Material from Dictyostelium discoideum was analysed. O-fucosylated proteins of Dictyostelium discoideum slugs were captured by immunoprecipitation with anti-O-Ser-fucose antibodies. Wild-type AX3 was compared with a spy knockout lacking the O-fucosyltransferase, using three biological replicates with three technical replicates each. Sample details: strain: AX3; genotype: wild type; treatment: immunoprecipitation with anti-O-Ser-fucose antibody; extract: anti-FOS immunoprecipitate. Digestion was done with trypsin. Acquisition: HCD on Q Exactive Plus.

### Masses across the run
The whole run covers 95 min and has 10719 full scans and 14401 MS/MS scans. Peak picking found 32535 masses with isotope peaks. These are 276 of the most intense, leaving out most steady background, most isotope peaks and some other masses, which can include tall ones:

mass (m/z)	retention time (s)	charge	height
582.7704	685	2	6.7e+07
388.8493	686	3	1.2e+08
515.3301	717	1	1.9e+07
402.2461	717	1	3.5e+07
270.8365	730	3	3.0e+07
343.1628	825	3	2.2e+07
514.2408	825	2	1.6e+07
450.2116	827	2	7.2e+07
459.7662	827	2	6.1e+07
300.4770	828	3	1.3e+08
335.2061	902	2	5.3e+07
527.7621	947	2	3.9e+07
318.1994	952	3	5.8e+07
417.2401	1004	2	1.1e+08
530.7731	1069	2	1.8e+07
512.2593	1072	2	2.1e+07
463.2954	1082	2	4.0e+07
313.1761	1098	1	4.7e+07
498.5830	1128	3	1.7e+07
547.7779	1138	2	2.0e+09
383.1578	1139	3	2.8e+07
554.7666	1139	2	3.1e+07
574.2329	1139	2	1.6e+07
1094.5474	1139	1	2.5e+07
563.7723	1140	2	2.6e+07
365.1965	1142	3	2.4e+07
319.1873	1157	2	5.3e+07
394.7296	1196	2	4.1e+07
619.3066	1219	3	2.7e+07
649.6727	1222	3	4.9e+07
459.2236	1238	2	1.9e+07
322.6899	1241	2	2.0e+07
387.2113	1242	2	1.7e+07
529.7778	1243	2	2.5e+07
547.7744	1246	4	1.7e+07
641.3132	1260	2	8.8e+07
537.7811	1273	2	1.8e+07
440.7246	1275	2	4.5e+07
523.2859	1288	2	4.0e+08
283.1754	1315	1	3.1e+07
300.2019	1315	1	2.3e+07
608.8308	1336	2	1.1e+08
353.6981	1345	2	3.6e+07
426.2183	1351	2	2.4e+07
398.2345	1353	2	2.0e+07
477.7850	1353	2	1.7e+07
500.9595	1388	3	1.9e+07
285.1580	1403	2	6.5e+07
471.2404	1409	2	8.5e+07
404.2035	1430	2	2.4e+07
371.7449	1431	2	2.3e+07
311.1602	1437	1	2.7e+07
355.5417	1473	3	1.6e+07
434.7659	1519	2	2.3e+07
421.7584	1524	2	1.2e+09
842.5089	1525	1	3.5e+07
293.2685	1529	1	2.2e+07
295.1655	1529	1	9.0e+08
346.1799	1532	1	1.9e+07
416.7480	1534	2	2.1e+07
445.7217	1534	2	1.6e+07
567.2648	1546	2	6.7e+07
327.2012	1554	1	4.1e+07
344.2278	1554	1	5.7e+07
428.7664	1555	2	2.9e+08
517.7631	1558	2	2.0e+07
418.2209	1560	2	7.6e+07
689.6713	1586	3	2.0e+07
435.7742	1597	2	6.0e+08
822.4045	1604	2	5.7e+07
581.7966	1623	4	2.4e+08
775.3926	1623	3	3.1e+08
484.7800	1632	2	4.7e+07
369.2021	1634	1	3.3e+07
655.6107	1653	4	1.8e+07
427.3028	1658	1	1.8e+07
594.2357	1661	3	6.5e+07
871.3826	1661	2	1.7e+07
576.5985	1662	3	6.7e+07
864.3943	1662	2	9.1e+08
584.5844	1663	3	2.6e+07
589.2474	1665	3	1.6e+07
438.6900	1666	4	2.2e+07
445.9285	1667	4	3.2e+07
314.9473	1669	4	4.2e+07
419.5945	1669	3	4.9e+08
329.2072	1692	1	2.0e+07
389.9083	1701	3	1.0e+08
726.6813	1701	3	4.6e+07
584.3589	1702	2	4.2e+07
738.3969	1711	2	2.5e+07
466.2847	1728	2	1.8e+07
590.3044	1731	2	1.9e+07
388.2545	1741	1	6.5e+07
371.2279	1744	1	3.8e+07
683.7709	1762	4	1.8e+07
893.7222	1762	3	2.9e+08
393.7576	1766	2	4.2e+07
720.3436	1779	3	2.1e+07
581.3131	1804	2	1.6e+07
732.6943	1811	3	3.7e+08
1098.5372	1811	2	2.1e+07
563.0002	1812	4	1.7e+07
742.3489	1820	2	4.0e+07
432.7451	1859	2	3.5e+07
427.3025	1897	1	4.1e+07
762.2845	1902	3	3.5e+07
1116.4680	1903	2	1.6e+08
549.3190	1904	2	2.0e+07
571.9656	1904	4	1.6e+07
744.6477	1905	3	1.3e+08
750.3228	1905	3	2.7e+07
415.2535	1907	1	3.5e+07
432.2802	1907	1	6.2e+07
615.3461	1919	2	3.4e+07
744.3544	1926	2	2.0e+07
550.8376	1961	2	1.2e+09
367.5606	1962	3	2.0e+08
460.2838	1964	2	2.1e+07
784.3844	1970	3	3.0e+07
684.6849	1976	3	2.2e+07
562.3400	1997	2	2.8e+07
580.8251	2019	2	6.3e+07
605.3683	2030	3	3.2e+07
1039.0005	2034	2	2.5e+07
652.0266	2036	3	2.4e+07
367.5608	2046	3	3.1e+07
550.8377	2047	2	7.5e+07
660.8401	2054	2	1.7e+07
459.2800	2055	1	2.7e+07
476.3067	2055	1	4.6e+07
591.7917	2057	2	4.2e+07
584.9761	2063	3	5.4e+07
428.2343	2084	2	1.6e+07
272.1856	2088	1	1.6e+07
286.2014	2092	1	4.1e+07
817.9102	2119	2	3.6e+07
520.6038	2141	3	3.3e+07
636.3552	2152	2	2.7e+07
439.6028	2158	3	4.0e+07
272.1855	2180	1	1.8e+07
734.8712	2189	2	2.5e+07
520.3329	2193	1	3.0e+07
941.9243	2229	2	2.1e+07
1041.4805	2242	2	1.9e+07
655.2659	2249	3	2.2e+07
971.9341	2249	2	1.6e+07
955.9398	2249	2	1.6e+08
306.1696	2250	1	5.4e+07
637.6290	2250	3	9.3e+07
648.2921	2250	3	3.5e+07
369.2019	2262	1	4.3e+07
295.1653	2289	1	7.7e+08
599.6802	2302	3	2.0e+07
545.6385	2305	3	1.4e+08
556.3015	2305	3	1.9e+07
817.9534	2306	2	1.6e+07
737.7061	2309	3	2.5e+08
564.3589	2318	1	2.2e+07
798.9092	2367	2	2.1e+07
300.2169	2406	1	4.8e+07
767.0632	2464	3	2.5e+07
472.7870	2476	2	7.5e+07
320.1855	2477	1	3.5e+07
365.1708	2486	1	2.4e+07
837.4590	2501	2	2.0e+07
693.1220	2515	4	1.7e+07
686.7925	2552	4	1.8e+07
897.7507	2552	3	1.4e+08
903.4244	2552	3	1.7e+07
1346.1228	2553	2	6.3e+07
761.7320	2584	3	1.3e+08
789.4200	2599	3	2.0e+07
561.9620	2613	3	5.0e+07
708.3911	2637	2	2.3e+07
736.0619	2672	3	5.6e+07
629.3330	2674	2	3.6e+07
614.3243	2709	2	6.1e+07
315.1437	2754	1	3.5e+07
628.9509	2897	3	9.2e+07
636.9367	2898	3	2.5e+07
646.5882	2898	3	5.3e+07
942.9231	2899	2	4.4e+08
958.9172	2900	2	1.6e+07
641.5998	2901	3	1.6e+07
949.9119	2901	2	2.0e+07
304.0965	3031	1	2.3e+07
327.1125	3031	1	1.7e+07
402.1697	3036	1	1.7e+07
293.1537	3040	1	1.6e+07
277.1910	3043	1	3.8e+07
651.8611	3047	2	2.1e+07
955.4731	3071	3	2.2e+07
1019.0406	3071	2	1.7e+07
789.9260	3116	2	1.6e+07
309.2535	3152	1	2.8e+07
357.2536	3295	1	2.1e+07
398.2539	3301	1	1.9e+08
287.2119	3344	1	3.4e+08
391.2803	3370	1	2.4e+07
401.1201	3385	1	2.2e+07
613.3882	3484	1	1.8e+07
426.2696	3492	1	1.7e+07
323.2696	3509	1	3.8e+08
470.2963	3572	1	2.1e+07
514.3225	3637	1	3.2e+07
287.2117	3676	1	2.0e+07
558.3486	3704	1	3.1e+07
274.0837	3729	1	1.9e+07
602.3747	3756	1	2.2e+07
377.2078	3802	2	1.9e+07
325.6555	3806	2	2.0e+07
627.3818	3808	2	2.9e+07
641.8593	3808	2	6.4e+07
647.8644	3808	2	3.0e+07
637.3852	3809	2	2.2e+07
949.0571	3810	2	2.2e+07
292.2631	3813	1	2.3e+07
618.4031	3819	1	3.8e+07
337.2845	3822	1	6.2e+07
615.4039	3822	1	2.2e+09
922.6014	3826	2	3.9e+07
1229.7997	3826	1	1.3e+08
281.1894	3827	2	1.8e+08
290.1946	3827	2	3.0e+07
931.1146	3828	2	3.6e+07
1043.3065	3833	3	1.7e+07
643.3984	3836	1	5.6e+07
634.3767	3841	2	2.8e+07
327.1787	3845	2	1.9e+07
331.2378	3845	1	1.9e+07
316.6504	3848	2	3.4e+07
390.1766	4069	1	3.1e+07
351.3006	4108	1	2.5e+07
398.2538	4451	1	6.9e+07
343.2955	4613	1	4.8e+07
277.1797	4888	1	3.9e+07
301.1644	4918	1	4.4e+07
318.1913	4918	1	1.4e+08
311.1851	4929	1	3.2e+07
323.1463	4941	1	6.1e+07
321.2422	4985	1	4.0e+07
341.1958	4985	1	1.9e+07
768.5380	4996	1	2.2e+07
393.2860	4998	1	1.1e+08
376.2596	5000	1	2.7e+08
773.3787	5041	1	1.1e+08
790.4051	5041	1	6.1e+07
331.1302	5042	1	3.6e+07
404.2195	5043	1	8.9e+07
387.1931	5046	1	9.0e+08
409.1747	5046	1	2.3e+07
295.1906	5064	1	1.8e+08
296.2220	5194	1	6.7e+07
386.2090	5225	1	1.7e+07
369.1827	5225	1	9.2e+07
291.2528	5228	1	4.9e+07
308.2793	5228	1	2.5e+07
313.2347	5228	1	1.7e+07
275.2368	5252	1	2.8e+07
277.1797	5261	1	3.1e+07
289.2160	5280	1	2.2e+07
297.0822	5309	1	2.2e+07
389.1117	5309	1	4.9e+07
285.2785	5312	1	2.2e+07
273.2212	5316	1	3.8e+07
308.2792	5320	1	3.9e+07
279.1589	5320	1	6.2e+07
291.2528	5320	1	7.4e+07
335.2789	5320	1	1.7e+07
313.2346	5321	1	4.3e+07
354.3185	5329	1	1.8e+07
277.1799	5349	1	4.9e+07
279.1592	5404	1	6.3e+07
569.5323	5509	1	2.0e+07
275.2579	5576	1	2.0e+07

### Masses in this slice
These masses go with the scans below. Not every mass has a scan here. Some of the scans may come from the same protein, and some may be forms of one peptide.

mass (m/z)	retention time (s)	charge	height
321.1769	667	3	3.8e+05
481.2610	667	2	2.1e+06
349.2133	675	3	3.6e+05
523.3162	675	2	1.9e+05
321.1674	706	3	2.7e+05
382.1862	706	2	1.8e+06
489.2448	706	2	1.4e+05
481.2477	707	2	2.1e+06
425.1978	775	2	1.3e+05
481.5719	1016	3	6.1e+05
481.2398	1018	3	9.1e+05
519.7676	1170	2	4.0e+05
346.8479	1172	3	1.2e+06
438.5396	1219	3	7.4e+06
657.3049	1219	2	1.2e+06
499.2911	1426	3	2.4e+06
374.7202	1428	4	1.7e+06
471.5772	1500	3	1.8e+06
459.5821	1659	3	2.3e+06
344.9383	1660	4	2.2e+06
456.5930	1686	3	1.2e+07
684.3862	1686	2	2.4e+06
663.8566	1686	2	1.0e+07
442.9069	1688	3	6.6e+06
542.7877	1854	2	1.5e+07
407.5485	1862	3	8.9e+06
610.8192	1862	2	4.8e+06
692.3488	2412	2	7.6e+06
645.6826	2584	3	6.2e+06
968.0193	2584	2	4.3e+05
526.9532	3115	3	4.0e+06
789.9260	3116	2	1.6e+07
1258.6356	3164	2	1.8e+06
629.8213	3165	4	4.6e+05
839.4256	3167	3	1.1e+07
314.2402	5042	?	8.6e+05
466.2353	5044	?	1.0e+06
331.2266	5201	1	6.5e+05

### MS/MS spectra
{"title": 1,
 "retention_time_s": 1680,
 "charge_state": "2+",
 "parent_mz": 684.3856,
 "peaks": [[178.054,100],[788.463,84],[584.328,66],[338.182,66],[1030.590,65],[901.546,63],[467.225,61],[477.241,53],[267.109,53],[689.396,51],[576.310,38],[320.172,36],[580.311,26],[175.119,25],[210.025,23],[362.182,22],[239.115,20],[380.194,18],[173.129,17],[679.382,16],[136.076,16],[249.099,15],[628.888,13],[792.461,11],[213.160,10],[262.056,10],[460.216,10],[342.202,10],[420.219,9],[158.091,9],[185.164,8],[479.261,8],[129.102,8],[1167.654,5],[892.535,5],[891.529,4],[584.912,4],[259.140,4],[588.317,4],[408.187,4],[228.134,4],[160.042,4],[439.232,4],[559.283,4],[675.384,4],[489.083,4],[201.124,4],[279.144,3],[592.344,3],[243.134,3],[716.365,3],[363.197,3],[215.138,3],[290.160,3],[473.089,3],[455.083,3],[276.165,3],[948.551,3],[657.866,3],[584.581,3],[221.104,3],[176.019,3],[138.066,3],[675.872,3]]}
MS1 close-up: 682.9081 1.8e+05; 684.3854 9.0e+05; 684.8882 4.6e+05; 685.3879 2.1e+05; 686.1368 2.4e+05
Matches: {"SIHEIVLVGGSTR": 0.99}
Protein: Heat shock cognate 70 kDa protein 1 (hspB, P36415)
Fragment ions: 158.091 is y1-17, 173.129 is a2, 175.119 is y1, 185.164 is IV-28 internal, 201.124 is b2, 213.160 is IV internal, 215.138 is EI-28 internal, 239.115 is HE-28 internal, 243.134 is EI internal, 249.099 is HE-18 internal, 259.140 is y2-17, 267.109 is HE internal, 276.165 is y2, 320.172 is b3-18, 338.182 is b3, 342.202 is EIV internal, 362.182 is IHE-18 internal, 363.197 is y3, 380.194 is IHE internal, 420.219 is y4, 439.232 is a4, 460.216 is y5-17, 467.225 is b4, 477.241 is y5, 479.261 is HEIV internal, 559.283 is y6-17, 576.310 is y6, 580.311 is b5, 584.328 is y11(2+), 675.384 is precursor-18(2+), 675.872 is precursor-17(2+), 679.382 is b6, 689.396 is y7, 788.463 is y8, 792.461 is b7, 891.529 is b8, 892.535 is b8 13C, 901.546 is y9, 948.551 is b9, 1030.590 is y10, 1167.654 is y11

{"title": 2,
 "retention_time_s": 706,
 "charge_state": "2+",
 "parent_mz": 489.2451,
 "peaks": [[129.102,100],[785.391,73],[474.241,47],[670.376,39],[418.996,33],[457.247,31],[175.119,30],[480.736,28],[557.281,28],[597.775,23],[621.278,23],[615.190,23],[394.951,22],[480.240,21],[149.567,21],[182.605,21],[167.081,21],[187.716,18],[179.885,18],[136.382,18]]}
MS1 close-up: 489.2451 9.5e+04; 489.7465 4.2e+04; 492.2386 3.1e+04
Matches: {"KDIM[Oxidation]GNQR": 0.90}
Protein: Heat shock cognate 70 kDa protein 1 (hspB, P36415) (or a close relative)
Fragment ions: 175.119 is y1, 457.247 is precursor-64(2+), 474.241 is y4, 480.240 is precursor-18(2+), 480.736 is precursor-17(2+), 557.281 is y5-64, 621.278 is y5, 785.391 is y7-64

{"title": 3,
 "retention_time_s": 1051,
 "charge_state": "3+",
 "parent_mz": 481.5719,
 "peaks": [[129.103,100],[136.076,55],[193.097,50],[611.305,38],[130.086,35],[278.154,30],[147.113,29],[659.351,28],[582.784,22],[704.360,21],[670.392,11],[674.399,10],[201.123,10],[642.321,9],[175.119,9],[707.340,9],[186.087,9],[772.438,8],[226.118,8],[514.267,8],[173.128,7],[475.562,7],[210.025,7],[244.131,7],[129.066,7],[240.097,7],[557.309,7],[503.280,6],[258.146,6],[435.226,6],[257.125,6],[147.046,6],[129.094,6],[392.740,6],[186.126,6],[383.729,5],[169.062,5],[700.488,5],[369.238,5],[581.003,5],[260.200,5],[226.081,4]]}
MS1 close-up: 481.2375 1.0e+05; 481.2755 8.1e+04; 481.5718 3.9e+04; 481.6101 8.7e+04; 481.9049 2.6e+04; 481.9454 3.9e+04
Matches: {"KFSDKEVQSDMK at M+1": 0.75}
Protein: Heat shock cognate 70 kDa protein 1 (hspB, P36415), if the peptide is right
Fragment ions: 129.103 is y1-18, 130.086 is y1-17, 147.113 is y1, 278.154 is y2, 475.562 is precursor-17(3+), 582.784 is b10(2+), 707.340 is y6

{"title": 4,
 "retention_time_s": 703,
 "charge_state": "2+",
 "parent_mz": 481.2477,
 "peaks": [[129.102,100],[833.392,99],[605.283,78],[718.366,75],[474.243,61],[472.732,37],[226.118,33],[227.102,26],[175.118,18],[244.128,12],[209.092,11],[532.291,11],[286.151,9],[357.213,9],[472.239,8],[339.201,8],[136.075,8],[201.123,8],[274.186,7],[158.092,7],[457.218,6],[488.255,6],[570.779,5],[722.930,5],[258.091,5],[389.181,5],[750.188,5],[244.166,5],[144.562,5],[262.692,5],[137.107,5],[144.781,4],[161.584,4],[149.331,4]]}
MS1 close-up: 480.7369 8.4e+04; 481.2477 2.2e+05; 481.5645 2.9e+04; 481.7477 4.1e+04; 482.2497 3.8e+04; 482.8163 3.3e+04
Compared with scan 2, the neutral mass is about 15.99 Da lighter. Recurring here: that scan's y1 and y4. Moved by the same mass: that scan's y5 to 605.283.
Matches: {"KDIMGNQR": 0.99}
Protein: Heat shock cognate 70 kDa protein 1 (hspB, P36415) (or a close relative)
Fragment ions: 158.092 is y1-17, 175.118 is y1, 226.118 is b2-18, 227.102 is b2-17, 244.128 is b2, 286.151 is y2-17, 339.201 is b3-18, 357.213 is b3, 457.218 is y4-17, 472.239 is precursor-18(2+), 472.732 is precursor-17(2+), 474.243 is y4, 488.255 is b4, 605.283 is y5, 718.366 is y6, 833.392 is y7

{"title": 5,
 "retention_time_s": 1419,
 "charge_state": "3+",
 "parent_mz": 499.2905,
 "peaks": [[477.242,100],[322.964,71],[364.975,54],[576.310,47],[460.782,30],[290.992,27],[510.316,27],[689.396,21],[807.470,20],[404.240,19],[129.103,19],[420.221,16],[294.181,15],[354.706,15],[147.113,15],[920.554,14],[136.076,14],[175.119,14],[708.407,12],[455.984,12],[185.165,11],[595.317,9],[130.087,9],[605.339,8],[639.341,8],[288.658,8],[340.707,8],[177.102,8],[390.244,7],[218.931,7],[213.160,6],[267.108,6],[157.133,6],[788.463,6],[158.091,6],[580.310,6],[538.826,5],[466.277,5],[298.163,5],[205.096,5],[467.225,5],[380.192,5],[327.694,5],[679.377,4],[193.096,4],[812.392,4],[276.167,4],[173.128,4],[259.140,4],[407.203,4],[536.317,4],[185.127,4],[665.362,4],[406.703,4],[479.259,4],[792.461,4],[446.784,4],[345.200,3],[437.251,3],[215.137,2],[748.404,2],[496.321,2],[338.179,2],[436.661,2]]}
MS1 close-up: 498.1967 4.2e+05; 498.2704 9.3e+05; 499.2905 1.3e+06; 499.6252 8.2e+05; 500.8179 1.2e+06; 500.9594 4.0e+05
Against scan 1, the neutral mass is about 128.09 Da heavier. The peaks in common include scan 1's y1, y2, y4, y5, y6, y7 and y8. Moved by the same mass: that scan's b3 to 466.277 (b4 here), b4 to 595.317 (b5 here), b5 to 708.407 (b6 here), b6 to 807.470 (b7 here), b7 to 920.554 (b8 here).
Matches: {"KSIHEIVLVGGSTR": 0.99}
Protein: Heat shock cognate 70 kDa protein 1 (hspB, P36415)
Fragment ions: 158.091 is y1-17, 175.119 is y1, 185.165 is IV-28 internal, 213.160 is IV internal, 259.140 is y2-17, 267.108 is HE internal, 276.167 is y2, 288.658 is y6(2+), 298.163 is b5(2+), 345.200 is y7(2+), 354.706 is b6(2+), 380.192 is IHE internal, 404.240 is b7(2+), 420.221 is y4, 460.782 is b8(2+), 466.277 is b4, 467.225 is SIHE internal, 477.242 is y5, 479.259 is HEIV internal, 510.316 is b9(2+), 538.826 is b10(2+), 576.310 is y6, 595.317 is b5, 689.396 is y7, 708.407 is b6, 788.463 is y8, 807.470 is b7, 920.554 is b8

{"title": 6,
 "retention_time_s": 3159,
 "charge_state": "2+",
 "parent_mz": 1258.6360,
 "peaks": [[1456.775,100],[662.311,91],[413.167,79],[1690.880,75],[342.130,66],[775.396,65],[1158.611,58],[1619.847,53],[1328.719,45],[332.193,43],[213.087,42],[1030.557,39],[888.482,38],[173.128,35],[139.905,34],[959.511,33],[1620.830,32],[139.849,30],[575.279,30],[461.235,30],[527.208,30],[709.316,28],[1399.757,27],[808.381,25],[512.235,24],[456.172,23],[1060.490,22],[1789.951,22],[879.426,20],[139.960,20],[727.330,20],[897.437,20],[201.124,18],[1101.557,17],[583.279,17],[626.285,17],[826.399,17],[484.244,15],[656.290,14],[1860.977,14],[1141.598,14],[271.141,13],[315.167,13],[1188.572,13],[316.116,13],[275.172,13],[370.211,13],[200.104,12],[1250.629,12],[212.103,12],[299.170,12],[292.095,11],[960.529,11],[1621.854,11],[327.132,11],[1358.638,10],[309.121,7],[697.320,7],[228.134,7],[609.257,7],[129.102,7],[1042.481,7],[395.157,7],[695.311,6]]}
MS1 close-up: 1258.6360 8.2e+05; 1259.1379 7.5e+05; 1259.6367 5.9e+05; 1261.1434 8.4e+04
Matches: {"SINPDEAVAYGAAVQAAILSNEGGAK": 0.99}
Protein: Heat shock cognate 70 kDa protein 1 (hspB, P36415) (or a close relative)
Fragment ions: 129.102 is y1-18, 173.128 is a2, 200.104 is QA internal, 201.124 is b2, 212.103 is NP internal, 213.087 is PD internal, 228.134 is IN internal, 271.141 is QAA internal, 275.172 is y3, 299.170 is AVQ internal, 315.167 is b3, 316.116 is DEA internal, 327.132 is NPD internal, 332.193 is y4, 342.130 is PDE internal, 370.211 is AAVQ internal, 413.167 is PDEA internal, 456.172 is NPDE internal, 461.235 is y5, 512.235 is PDEAV internal, 575.279 is y6, 656.290 is b6, 662.311 is y7, 709.316 is b7-18, 727.330 is b7, 775.396 is y8, 808.381 is b8-18, 826.399 is b8, 879.426 is b9-18, 888.482 is y9, 897.437 is b9, 959.511 is y10, 1030.557 is y11, 1042.481 is b10-18, 1060.490 is b10, 1101.557 is y23(2+), 1141.598 is y12-17, 1158.611 is y12, 1328.719 is y14, 1399.757 is y15, 1456.775 is y16, 1619.847 is y17, 1690.880 is y18, 1789.951 is y19, 1860.977 is y20

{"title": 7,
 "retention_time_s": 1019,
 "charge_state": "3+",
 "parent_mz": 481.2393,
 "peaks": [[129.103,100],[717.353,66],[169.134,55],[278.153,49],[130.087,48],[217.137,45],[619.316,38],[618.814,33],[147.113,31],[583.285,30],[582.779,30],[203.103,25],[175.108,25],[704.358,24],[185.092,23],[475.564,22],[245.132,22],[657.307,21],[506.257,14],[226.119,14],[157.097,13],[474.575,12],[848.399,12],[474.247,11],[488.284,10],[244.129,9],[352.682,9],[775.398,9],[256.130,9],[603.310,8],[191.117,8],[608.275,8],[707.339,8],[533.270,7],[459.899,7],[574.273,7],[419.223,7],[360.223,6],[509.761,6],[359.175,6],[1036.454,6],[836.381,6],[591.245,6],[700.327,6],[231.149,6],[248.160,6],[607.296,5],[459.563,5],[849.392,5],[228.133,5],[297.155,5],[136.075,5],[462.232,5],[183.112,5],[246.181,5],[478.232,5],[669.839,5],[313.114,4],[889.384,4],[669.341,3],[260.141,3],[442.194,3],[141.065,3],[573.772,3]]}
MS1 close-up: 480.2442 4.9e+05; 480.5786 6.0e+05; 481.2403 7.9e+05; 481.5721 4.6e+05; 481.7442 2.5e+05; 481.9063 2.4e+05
Matches: {"KFSDKEVQSDMK": 0.99}
Protein: Heat shock cognate 70 kDa protein 1 (hspB, P36415)
Fragment ions: 129.103 is y1-18, 130.087 is y1-17, 147.113 is y1, 260.141 is y2-18, 278.153 is y2, 475.564 is precursor-17(3+), 478.232 is b4, 573.772 is b10-18(2+), 574.273 is b10-17(2+), 582.779 is b10(2+), 583.285 is b10(2+) 13C, 591.245 is y5-17, 608.275 is y5, 657.307 is y11(2+), 707.339 is y6, 717.353 is b6-18, 836.381 is y7

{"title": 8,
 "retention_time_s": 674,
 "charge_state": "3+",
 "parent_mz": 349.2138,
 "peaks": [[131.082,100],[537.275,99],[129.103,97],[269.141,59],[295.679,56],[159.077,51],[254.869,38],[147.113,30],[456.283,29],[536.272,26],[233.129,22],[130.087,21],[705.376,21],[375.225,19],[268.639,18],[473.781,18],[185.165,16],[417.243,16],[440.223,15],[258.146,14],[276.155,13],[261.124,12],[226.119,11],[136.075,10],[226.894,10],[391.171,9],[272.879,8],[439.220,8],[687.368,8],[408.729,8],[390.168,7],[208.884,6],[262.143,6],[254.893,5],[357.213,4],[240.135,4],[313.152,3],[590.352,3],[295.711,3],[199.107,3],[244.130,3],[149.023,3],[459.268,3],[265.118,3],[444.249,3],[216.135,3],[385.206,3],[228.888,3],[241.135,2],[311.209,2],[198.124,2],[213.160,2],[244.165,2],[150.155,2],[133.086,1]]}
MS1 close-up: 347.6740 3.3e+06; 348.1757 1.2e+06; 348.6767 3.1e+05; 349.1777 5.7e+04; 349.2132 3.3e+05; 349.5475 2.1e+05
Matches: {"VLKDSKLDK": 0.99}
Protein: Heat shock cognate 70 kDa protein 1 (hspB, P36415) (or a close relative)
Fragment ions: 129.103 is y1-18, 130.087 is y1-17, 147.113 is y1, 185.165 is a2, 213.160 is b2, 244.130 is y2-18, 262.143 is y2, 295.679 is y5(2+), 357.213 is y3-18, 375.225 is y3, 408.729 is y7-17(2+), 417.243 is y7(2+), 444.249 is LKDS internal, 456.283 is b4, 473.781 is y8(2+), 590.352 is y5, 687.368 is y6-18, 705.376 is y6

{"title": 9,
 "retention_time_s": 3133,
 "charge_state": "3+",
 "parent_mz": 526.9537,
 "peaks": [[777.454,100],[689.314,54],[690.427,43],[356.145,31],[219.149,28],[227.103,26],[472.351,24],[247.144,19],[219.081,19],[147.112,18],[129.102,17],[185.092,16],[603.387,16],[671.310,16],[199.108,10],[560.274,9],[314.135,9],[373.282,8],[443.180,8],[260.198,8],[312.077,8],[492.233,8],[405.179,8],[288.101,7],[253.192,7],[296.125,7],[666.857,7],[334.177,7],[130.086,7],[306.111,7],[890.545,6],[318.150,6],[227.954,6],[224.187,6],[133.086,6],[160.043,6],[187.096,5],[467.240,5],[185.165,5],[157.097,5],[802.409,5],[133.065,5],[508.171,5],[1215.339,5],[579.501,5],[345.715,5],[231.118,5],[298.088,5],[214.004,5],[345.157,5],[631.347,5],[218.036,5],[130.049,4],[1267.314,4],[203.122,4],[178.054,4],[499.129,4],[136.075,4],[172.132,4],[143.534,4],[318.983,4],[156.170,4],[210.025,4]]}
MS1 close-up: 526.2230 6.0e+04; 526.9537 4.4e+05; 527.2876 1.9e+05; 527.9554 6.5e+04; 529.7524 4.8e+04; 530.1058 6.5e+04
Matches: {"VFSPEEISSMVLLK": 0.99}
Protein: Heat shock cognate 70 kDa protein 1 (hspB, P36415)
Fragment ions: 129.102 is y1-18, 130.086 is y1-17, 147.112 is y1, 157.097 is SP-28 internal, 185.092 is SP internal, 199.108 is PE-28 internal, 203.122 is MV-28 internal, 219.081 is SM internal, 219.149 is a2, 227.103 is PE internal, 231.118 is MV internal, 247.144 is b2, 260.198 is y2, 288.101 is SSM-18 internal, 296.125 is SPE-18 internal, 306.111 is SSM internal, 314.135 is SPE internal, 318.150 is SMV internal, 334.177 is b3, 345.715 is y6(2+), 356.145 is PEE internal, 373.282 is y3, 405.179 is SSMV internal, 443.180 is SPEE internal, 472.351 is y4, 560.274 is b5, 603.387 is y5, 666.857 is y12(2+), 671.310 is b6-18, 689.314 is b6, 690.427 is y6, 777.454 is y7, 802.409 is b7, 890.545 is y8

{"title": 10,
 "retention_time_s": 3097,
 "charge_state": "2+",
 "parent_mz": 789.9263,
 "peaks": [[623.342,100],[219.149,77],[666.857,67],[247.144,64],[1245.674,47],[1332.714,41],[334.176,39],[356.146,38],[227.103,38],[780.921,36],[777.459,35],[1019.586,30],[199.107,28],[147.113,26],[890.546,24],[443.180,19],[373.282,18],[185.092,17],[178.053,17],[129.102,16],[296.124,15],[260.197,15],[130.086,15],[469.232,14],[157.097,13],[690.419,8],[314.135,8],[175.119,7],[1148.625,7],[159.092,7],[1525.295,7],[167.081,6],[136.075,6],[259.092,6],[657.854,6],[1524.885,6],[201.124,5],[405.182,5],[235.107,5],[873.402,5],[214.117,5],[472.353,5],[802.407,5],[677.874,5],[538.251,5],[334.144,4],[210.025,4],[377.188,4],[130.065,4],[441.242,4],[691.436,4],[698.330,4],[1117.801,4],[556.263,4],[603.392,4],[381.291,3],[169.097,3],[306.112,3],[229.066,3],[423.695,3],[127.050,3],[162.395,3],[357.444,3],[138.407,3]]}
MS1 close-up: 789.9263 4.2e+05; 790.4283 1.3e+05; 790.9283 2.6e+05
The same neutral mass as scan 9, at another charge. Recurring here: scan 9's y2, y3, y4, y5, y6, y7, y8 and y12(2+).
Matches: {"VFSPEEISSMVLLK": 0.99}
Protein: Heat shock cognate 70 kDa protein 1 (hspB, P36415)
Fragment ions: 129.102 is y1-18, 130.086 is y1-17, 147.113 is y1, 157.097 is SP-28 internal, 167.081 is SP-18 internal, 185.092 is SP internal, 199.107 is PE-28 internal, 201.124 is IS internal, 219.149 is a2, 227.103 is PE internal, 235.107 is FS internal, 247.144 is b2, 259.092 is EE internal, 260.197 is y2, 296.124 is SPE-18 internal, 306.112 is SSM internal, 314.135 is SPE internal, 334.176 is b3, 356.146 is PEE internal, 373.282 is y3, 405.182 is SSMV internal, 443.180 is SPEE internal, 469.232 is PEEI internal, 472.353 is y4, 556.263 is PEEIS internal, 603.392 is y5, 623.342 is y11(2+), 657.854 is y12-18(2+), 666.857 is y12(2+), 690.419 is y6, 777.459 is y7, 780.921 is precursor-18(2+), 802.407 is b7, 890.546 is y8, 1019.586 is y9, 1148.625 is y10, 1245.674 is y11, 1332.714 is y12

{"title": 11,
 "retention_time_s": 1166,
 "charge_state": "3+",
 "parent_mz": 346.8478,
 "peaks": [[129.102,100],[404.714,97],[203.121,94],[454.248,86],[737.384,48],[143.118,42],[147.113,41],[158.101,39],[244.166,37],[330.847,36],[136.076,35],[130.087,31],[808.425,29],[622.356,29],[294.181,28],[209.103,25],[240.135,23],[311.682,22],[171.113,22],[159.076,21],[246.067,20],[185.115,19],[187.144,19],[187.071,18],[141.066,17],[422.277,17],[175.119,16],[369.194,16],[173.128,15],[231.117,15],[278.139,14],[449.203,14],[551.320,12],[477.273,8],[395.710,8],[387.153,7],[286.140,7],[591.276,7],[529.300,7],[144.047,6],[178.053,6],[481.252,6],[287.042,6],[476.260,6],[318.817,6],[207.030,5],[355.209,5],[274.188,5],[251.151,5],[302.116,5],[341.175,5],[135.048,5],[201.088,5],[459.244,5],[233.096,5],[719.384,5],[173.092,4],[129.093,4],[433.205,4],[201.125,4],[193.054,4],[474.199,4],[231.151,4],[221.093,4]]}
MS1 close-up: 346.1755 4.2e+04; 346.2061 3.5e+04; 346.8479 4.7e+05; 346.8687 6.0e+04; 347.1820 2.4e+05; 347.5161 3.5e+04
Matches: {"MVADAEKFK": 0.99}
Protein: Heat shock cognate 70 kDa protein 1 (hspB, P36415)
Fragment ions: 129.102 is y1-18, 130.087 is y1-17, 143.118 is VA-28 internal, 147.113 is y1, 159.076 is AD-28 internal, 171.113 is VA internal, 173.092 is AE-28 internal, 187.071 is AD internal, 201.088 is AE internal, 203.121 is a2, 231.117 is b2, 286.140 is VAD internal, 294.181 is y2, 311.682 is y5(2+), 341.175 is precursor-17(3+), 369.194 is y6(2+), 387.153 is ADAE internal, 395.710 is y7-18(2+), 404.714 is y7(2+), 422.277 is y3, 454.248 is y8(2+), 551.320 is y4, 622.356 is y5, 737.384 is y6, 808.425 is y7

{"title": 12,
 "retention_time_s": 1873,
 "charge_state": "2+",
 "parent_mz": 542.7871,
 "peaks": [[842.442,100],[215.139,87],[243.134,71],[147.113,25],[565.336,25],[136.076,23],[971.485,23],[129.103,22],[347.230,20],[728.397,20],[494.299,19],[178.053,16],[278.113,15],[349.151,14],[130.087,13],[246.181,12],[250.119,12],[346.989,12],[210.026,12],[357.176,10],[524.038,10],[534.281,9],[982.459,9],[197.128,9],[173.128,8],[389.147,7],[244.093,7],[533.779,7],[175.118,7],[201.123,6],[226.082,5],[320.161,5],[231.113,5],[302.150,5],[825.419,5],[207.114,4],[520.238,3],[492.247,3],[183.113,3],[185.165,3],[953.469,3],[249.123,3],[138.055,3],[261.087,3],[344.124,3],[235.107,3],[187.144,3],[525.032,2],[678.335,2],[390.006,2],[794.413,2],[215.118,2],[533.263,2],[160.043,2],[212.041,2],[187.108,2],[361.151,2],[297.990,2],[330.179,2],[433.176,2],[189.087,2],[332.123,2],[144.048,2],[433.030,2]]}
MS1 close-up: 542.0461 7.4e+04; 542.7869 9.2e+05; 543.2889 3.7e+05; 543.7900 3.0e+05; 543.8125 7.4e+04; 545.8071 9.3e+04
Matches: {"LENYAFTVK": 0.99}
Protein: Heat shock cognate 70 kDa protein 1 (hspB, P36415)
Fragment ions: 129.103 is y1-18, 130.087 is y1-17, 136.076 is immonium Y, 147.113 is y1, 173.128 is TV-28 internal, 183.113 is TV-18 internal, 201.123 is TV internal, 207.114 is YA-28 internal, 215.139 is a2, 226.082 is EN-18 internal, 231.113 is FT-18 internal, 235.107 is YA internal, 243.134 is b2, 244.093 is EN internal, 246.181 is y2, 249.123 is FT internal, 250.119 is NY-28 internal, 278.113 is NY internal, 302.150 is AFT-18 internal, 320.161 is AFT internal, 347.230 is y3, 349.151 is NYA internal, 357.176 is b3, 492.247 is a4, 494.299 is y4, 520.238 is b4, 533.779 is precursor-18(2+), 534.281 is precursor-18(2+) 13C, 565.336 is y5, 728.397 is y6, 825.419 is y7-17, 842.442 is y7, 953.469 is y8-18, 971.485 is y8

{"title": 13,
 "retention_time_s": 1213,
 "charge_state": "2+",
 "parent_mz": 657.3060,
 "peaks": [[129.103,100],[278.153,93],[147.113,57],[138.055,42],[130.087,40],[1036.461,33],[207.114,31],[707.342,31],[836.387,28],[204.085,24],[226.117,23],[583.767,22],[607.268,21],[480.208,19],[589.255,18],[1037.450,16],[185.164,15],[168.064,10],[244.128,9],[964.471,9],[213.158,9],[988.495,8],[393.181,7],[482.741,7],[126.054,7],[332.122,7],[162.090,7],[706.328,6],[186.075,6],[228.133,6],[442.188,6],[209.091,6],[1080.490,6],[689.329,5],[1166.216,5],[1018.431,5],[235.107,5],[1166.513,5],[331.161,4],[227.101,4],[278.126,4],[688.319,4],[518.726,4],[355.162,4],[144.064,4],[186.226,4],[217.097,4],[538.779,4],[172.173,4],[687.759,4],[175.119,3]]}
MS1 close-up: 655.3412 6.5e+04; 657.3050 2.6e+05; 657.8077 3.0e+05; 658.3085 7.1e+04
Compared with scan 7, the neutral mass is about 128.10 Da lighter. Recurring here: that scan's y1, y2, y6 and y7. Moved by the same mass, divided by the ion's charge: scan 7's b10(2+) to 518.726 (b9(2+) here).
Matches: {"FSDKEVQSDMK": 0.99}
Protein: Heat shock cognate 70 kDa protein 1 (hspB, P36415)
Fragment ions: 129.103 is y1-18, 130.087 is y1-17, 147.113 is y1, 207.114 is a2, 217.097 is b2-18, 228.133 is VQ internal, 235.107 is b2, 244.128 is DK internal, 278.153 is y2, 331.161 is SDK internal, 332.122 is b3-18, 393.181 is y3, 480.208 is y4, 482.741 is y8(2+), 518.726 is b9(2+), 583.767 is y10(2+), 589.255 is b5-18, 607.268 is b5, 688.319 is b6-18, 689.329 is y6-18, 706.328 is b6, 707.342 is y6, 836.387 is y7, 964.471 is y8, 1018.431 is b9-18, 1036.461 is b9, 1166.513 is y10

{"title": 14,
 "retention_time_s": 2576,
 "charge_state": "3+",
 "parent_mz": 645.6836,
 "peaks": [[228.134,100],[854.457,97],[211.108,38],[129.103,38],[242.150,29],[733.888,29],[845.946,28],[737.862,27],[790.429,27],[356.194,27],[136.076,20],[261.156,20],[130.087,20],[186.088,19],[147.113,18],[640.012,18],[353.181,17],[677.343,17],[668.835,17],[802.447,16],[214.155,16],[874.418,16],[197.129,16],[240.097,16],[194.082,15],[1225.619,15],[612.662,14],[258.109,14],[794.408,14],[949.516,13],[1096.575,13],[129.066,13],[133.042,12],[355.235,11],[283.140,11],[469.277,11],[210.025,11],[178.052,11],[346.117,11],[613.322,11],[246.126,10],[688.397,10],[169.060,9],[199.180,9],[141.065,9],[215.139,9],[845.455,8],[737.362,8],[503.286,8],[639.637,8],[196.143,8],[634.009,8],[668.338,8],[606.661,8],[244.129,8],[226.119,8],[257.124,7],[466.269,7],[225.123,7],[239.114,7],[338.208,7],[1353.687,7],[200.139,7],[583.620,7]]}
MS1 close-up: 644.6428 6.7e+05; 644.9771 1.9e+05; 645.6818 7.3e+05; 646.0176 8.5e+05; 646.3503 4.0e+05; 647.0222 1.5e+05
Matches: {"VQQLLQEFFNGKELNK": 0.99}
Protein: Heat shock cognate 70 kDa protein 1 (hspB, P36415)
Fragment ions: 129.103 is y1-18, 130.087 is y1-17, 147.113 is y1, 200.139 is a2, 211.108 is b2-17, 214.155 is QL-28 internal, 228.134 is b2, 240.097 is QE-18 internal, 242.150 is QL internal, 244.129 is y2-17, 257.124 is QQ internal, 258.109 is QE internal, 261.156 is y2, 355.235 is QLL internal, 356.194 is b3, 469.277 is b4, 503.286 is y4, 612.662 is y15(3+), 613.322 is y10(2+), 640.012 is precursor-17(3+), 668.338 is y11-18(2+), 668.835 is y11-17(2+), 677.343 is y11(2+), 688.397 is y6, 733.888 is y12(2+), 790.429 is y13(2+), 802.447 is y7, 845.455 is y14-18(2+), 845.946 is y14-17(2+), 854.457 is y14(2+), 949.516 is y8, 1096.575 is y9, 1225.619 is y10, 1353.687 is y11

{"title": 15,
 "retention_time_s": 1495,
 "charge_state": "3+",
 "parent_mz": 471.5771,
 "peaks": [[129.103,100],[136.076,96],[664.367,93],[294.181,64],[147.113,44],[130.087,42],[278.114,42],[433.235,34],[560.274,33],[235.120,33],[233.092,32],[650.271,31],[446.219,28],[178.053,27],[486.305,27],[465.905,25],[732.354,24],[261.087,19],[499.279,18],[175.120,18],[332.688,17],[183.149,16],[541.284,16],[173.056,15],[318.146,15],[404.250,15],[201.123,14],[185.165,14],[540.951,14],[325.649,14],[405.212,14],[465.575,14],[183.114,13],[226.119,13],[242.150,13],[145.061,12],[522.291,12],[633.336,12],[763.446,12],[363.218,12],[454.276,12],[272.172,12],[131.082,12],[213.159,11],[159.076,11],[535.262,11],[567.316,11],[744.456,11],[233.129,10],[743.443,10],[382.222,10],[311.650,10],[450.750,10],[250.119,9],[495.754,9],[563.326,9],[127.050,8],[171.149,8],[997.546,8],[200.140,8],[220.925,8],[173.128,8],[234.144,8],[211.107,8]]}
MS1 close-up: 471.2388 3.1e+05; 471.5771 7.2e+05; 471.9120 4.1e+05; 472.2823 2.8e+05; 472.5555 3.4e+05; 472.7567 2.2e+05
Matches: {"DGDKPHIQVEFK": 0.99}
Protein: Heat shock cognate 70 kDa protein 1 (hspB, P36415)
Fragment ions: 129.103 is y1-18, 130.087 is y1-17, 145.061 is a2, 147.113 is y1, 173.056 is b2, 294.181 is y2, 325.649 is b6(2+), 382.222 is y6(2+), 405.212 is y3-18, 433.235 is y11(3+), 446.219 is b8(2+), 450.750 is y7(2+), 465.575 is precursor-18(3+), 465.905 is precursor-17(3+), 495.754 is b9(2+), 499.279 is y8(2+), 522.291 is y4, 560.274 is b10(2+), 563.326 is y9(2+), 997.546 is y8

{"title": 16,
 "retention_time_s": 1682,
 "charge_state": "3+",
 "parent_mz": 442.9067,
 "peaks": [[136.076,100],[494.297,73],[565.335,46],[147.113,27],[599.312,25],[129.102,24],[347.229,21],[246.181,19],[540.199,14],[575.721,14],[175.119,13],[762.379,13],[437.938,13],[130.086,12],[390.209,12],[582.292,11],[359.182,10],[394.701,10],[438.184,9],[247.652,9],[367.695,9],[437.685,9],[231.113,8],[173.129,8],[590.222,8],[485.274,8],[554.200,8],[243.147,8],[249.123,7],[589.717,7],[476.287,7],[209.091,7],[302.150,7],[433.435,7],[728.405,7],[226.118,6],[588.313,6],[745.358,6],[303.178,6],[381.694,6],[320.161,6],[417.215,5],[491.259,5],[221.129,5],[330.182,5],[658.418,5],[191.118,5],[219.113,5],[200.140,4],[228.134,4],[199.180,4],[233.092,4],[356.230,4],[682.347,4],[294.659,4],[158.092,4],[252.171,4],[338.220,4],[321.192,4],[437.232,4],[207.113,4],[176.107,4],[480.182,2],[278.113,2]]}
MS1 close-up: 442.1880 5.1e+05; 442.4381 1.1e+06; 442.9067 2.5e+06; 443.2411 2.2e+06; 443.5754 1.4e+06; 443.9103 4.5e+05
Compared with scan 12, this peptide measures about 242.14 Da heavier. The peaks in common include that scan's y1, y2, y3, y4, y5 and y6. Shifted by that mass: scan 12's b2 to 485.274 (b4 here), b3 to 599.312 (b5 here), b4 to 762.379 (b6 here).
Matches: {"NKLENYAFTVK": 0.99}
Protein: Heat shock cognate 70 kDa protein 1 (hspB, P36415)
Fragment ions: 129.102 is y1-18, 130.086 is y1-17, 136.076 is immonium Y, 147.113 is y1, 191.118 is AF-28 internal, 219.113 is AF internal, 221.129 is FT-28 internal, 226.118 is b2-17, 231.113 is FT-18 internal, 243.147 is b2, 246.181 is y2, 247.652 is y4(2+), 249.123 is FT internal, 278.113 is NY internal, 302.150 is AFT-18 internal, 320.161 is AFT internal, 338.220 is b3-18, 347.229 is y3, 356.230 is b3, 381.694 is b6(2+), 417.215 is b7(2+), 437.232 is precursor-17(3+), 476.287 is y4-18, 485.274 is b4, 494.297 is y4, 565.335 is y5, 582.292 is b5-17, 599.312 is b5, 728.405 is y6, 745.358 is b6-17, 762.379 is b6

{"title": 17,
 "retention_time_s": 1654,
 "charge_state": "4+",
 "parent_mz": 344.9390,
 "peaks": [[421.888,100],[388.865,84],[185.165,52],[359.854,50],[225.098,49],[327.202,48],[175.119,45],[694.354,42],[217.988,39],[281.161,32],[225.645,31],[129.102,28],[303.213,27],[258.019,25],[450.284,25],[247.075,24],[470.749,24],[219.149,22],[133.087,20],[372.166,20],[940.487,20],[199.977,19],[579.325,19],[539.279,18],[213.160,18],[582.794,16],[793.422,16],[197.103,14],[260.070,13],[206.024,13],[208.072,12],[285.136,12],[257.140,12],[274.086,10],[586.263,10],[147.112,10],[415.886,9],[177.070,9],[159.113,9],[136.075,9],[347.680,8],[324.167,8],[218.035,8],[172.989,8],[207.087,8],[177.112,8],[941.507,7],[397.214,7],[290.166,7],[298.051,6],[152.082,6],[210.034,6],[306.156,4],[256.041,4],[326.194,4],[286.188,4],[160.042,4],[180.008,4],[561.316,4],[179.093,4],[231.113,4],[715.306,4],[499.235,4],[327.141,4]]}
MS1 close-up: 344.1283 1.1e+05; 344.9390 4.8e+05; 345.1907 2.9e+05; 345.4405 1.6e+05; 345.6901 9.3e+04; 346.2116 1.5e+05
Matches: {"LVSHFVDEFKR": 0.99}
Protein: Heat shock cognate 70 kDa protein 1 (hspB, P36415)
Fragment ions: 175.119 is y1, 185.165 is a2, 197.103 is SH-28 internal, 207.087 is SH-18 internal, 213.160 is b2, 225.098 is SH internal, 225.645 is y3(2+), 257.140 is HF-28 internal, 281.161 is y4-18(2+), 285.136 is HF internal, 286.188 is y2-17, 290.166 is y4(2+), 303.213 is y2, 306.156 is VSH-18 internal, 324.167 is VSH internal, 347.680 is y5(2+), 359.854 is y8(3+), 372.166 is SHF internal, 388.865 is y9(3+), 397.214 is y6(2+), 421.888 is y10(3+), 450.284 is y3, 470.749 is y7(2+), 539.279 is y8(2+), 561.316 is y4-18, 579.325 is y4, 582.794 is y9(2+), 694.354 is y5, 793.422 is y6, 940.487 is y7

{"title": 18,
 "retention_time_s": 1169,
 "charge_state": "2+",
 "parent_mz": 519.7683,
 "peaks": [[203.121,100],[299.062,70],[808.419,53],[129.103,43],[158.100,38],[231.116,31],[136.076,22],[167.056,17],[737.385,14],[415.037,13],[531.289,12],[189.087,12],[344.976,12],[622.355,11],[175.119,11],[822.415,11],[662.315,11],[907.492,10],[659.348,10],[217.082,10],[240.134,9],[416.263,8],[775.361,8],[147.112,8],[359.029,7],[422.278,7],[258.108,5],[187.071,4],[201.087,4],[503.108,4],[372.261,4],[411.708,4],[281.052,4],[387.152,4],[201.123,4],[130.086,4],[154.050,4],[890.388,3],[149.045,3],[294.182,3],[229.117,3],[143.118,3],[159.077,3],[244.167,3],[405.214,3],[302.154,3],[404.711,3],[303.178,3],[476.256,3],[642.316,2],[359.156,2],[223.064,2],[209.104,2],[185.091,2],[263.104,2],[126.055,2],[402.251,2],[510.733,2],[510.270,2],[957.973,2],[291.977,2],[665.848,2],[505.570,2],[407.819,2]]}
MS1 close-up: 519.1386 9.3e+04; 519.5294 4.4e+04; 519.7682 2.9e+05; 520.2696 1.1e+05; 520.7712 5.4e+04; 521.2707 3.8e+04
Same neutral mass as scan 11, at another charge and at about the same time. Shared peaks include scan 11's b2, y1, y2, y3, y5, y6, y7 and y7(2+).
Matches: {"MVADAEKFK": 0.99}
Protein: Heat shock cognate 70 kDa protein 1 (hspB, P36415)
Fragment ions: 129.103 is y1-18, 130.086 is y1-17, 147.112 is y1, 203.121 is a2, 231.116 is b2, 258.108 is ADA internal, 294.182 is y2, 302.154 is b3, 387.152 is ADAE internal, 404.711 is y7(2+), 405.214 is EKF internal, 422.278 is y3, 622.355 is y5, 737.385 is y6, 808.419 is y7, 907.492 is y8

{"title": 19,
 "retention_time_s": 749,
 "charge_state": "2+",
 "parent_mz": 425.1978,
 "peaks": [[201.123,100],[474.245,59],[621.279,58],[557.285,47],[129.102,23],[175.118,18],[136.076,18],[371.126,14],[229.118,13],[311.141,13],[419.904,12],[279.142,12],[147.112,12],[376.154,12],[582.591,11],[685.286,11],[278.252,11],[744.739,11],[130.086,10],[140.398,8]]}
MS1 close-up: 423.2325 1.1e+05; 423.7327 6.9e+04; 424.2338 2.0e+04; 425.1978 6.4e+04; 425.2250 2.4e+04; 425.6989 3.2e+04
Relative to scan 2, this peptide measures about 128.09 Da lighter. The peaks in common include that scan's y1, y4 and y5.
Matches: {"DIM[Oxidation]GNQR": 0.55}
Protein: Heat shock cognate 70 kDa protein 1 (hspB, P36415) (or a close relative), if the peptide is right
Fragment ions: 175.118 is y1, 201.123 is a2, 229.118 is b2, 279.142 is y5-64(2+), 311.141 is y5(2+), 376.154 is b3, 474.245 is y4, 621.279 is y5

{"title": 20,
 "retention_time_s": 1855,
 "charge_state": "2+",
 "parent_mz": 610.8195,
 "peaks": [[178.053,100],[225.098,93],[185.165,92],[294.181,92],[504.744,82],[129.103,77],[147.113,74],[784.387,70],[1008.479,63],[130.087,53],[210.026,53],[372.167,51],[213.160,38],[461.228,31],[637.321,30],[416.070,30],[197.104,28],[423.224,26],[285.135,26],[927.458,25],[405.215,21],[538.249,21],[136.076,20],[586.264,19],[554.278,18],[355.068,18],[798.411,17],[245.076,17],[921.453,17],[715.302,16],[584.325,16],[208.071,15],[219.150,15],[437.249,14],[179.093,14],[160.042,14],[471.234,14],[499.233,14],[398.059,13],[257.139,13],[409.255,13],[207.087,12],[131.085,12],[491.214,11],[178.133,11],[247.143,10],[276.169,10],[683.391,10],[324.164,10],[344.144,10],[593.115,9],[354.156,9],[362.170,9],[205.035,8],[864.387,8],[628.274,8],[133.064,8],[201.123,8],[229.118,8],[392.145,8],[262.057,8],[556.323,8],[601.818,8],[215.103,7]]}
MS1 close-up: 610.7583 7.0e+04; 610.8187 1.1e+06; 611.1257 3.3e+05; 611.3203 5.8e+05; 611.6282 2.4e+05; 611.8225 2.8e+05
Relative to scan 17, this peptide measures about 156.10 Da lighter. The peaks in common include scan 17's b2. Moved by the same mass: scan 17's y2 to 147.113 (y1 here), y3 to 294.181 (y2 here), y4 to 423.224 (y3 here), y5 to 538.249 (y4 here), y6 to 637.321 (y5 here).
Matches: {"LVSHFVDEFK": 0.99}
Protein: Heat shock cognate 70 kDa protein 1 (hspB, P36415)
Fragment ions: 129.103 is y1-18, 130.087 is y1-17, 147.113 is y1, 185.165 is a2, 197.104 is SH-28 internal, 207.087 is SH-18 internal, 213.160 is b2, 215.103 is VD internal, 219.150 is FV-28 internal, 225.098 is SH internal, 245.076 is DE internal, 247.143 is FV internal, 257.139 is HF-28 internal, 276.169 is y2-18, 285.135 is HF internal, 294.181 is y2, 324.164 is VSH internal, 344.144 is VDE internal, 354.156 is SHF-18 internal, 362.170 is FVD internal, 372.167 is SHF internal, 392.145 is DEF internal, 405.215 is y3-18, 409.255 is a4, 423.224 is y3, 437.249 is b4, 461.228 is y7(2+), 471.234 is VSHF internal, 491.214 is FVDE internal, 499.233 is HFVD internal, 504.744 is y8(2+), 538.249 is y4, 554.278 is y9(2+), 556.323 is a5, 584.325 is b5, 601.818 is precursor-18(2+), 637.321 is y5, 683.391 is b6, 784.387 is y6, 798.411 is b7, 921.453 is y7, 927.458 is b8, 1008.479 is y8

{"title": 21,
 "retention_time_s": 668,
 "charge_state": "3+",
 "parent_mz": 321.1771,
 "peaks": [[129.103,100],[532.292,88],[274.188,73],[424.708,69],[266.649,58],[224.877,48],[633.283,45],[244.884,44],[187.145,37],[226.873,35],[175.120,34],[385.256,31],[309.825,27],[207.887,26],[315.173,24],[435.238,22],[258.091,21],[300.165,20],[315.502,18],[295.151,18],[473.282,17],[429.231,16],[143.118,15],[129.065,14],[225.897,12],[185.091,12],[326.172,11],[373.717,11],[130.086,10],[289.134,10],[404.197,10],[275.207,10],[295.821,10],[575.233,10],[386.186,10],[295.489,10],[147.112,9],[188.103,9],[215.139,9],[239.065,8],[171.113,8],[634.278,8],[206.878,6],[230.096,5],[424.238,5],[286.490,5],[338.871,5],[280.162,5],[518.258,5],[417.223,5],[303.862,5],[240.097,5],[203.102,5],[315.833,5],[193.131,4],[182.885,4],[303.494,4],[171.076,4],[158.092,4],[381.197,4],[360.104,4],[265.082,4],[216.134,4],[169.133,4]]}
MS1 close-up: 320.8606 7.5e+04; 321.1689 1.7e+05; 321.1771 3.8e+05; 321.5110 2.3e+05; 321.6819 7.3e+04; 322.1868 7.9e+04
Matches: {"NTTIPC[Carbamidomethyl]KK": 0.99}
Protein: Heat shock cognate 70 kDa protein 1 (hspB, P36415) (or a close relative)
Fragment ions: 129.103 is y1-18, 130.086 is y1-17, 147.112 is y1, 188.103 is a2, 266.649 is y4(2+), 275.207 is y2, 315.173 is precursor-18(3+), 315.502 is precursor-17(3+), 373.717 is y6(2+), 386.186 is PC[Carbamidomethyl]K internal, 424.238 is y7(2+), 435.238 is y3, 532.292 is y4

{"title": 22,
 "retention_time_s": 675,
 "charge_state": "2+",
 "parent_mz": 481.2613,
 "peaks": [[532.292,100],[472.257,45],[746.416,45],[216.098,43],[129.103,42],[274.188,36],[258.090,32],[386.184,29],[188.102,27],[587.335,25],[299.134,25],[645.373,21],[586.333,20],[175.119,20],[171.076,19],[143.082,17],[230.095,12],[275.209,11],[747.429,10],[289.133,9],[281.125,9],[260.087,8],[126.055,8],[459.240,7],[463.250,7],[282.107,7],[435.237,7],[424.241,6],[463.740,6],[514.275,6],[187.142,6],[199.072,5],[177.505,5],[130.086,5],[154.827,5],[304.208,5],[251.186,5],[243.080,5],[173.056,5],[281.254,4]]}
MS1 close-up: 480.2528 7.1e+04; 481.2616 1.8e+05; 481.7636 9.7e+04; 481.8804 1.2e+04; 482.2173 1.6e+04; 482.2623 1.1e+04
The same neutral mass as scan 21, at another charge and at about the same time. Shared peaks include that scan's y2, y3, y4 and y7(2+).
Matches: {"NTTIPC[Carbamidomethyl]KK": 0.99}
Protein: Heat shock cognate 70 kDa protein 1 (hspB, P36415) (or a close relative)
Fragment ions: 129.103 is y1-18, 130.086 is y1-17, 188.102 is a2, 199.072 is b2-17, 216.098 is b2, 230.095 is PC[Carbamidomethyl]-28 internal, 258.090 is PC[Carbamidomethyl] internal, 275.209 is y2, 289.133 is C[Carbamidomethyl]K internal, 299.134 is b3-18, 386.184 is PC[Carbamidomethyl]K internal, 424.241 is y7(2+), 435.237 is y3, 472.257 is precursor-18(2+), 532.292 is y4, 645.373 is y5, 746.416 is y6

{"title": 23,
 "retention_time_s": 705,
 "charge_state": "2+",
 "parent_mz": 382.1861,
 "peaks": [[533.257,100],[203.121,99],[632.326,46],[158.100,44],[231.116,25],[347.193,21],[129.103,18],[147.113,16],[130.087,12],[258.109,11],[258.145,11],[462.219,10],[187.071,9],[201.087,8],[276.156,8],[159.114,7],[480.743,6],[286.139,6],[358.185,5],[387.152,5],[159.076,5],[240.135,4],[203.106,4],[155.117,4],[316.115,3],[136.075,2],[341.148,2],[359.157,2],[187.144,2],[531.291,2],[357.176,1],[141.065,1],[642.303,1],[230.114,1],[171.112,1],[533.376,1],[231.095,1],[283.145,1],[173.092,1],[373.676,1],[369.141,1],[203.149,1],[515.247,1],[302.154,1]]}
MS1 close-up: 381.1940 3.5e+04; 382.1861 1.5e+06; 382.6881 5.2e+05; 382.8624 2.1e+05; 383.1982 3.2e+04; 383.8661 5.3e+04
Against scan 11, the neutral mass is about 275.16 Da lighter. The peaks in common include that scan's b2 and y1. Moved by the same mass: scan 11's y4 to 276.156 (y2 here), y5 to 347.193 (y3 here), y6 to 462.219 (y4 here), y7 to 533.257 (y5 here).
Matches: {"MVADAEK": 0.99}
Protein: Heat shock cognate 70 kDa protein 1 (hspB, P36415)
Fragment ions: 129.103 is y1-18, 130.087 is y1-17, 147.113 is y1, 159.076 is AD-28 internal, 171.112 is VA internal, 173.092 is AE-28 internal, 187.071 is AD internal, 201.087 is AE internal, 203.121 is a2, 231.116 is b2, 258.109 is ADA internal, 258.145 is y2-18, 276.156 is y2, 286.139 is VAD internal, 302.154 is b3, 316.115 is DAE internal, 347.193 is y3, 357.176 is VADA internal, 373.676 is precursor-17(2+), 387.152 is ADAE internal, 462.219 is y4, 515.247 is y5-18, 533.257 is y5, 632.326 is y6

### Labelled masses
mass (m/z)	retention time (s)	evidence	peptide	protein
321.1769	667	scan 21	NTTIPC[Carbamidomethyl]KK	hspB (or a close relative)
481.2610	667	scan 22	NTTIPC[Carbamidomethyl]KK	hspB (or a close relative)
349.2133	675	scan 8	VLKDSKLDK	hspB (or a close relative)
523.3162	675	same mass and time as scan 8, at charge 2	VLKDSKLDK	hspB (or a close relative)
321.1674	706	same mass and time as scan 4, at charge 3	KDIMGNQR	hspB (or a close relative)
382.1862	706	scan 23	MVADAEK	hspB
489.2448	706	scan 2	KDIM[Oxidation]GNQR	hspB (or a close relative)
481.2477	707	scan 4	KDIMGNQR	hspB (or a close relative)
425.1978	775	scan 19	DIM[Oxidation]GNQR (uncertain)	hspB (or a close relative), if the peptide is right
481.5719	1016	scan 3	KFSDKEVQSDMK at M+1 (uncertain)	hspB, if the peptide is right
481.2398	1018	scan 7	KFSDKEVQSDMK	hspB
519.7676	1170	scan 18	MVADAEKFK	hspB
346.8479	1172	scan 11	MVADAEKFK	hspB
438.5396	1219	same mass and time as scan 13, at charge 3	FSDKEVQSDMK	hspB
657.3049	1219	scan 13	FSDKEVQSDMK	hspB
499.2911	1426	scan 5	KSIHEIVLVGGSTR	hspB
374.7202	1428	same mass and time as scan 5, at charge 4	KSIHEIVLVGGSTR	hspB
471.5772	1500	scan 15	DGDKPHIQVEFK	hspB
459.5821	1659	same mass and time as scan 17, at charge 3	LVSHFVDEFKR	hspB
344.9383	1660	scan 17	LVSHFVDEFKR	hspB
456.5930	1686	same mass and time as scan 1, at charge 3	SIHEIVLVGGSTR	hspB
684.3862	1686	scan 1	SIHEIVLVGGSTR	hspB
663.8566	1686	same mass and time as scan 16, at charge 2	NKLENYAFTVK	hspB
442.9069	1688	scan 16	NKLENYAFTVK	hspB
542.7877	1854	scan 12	LENYAFTVK	hspB
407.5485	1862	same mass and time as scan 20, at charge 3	LVSHFVDEFK	hspB
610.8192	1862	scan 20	LVSHFVDEFK	hspB
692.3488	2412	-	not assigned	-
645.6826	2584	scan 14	VQQLLQEFFNGKELNK	hspB
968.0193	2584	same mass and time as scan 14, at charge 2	VQQLLQEFFNGKELNK	hspB
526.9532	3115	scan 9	VFSPEEISSMVLLK	hspB
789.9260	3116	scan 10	VFSPEEISSMVLLK	hspB
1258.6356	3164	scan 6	SINPDEAVAYGAAVQAAILSNEGGAK	hspB (or a close relative)
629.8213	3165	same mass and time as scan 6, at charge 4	SINPDEAVAYGAAVQAAILSNEGGAK	hspB (or a close relative)
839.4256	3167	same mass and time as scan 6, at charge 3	SINPDEAVAYGAAVQAAILSNEGGAK	hspB (or a close relative)
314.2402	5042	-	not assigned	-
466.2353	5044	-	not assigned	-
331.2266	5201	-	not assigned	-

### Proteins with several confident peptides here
- Scans 1, 2, 4, 5, 6, 7, 8, 9, 10, 11, 12, 13, 14, 15, 16, 17, 18, 20, 21, 22 and 23: 17 peptides of Heat shock cognate 70 kDa protein 1 (hspB, P36415). These scans cover residues 74-85, 95-106, 111-124, 235-245, 249-256, 318-340, 344-385, 415-422, 516-524 and 538-548 of its 640 residues. 4 of the peptides could also come from a close relative. Scans 3 and 19 may belong here too.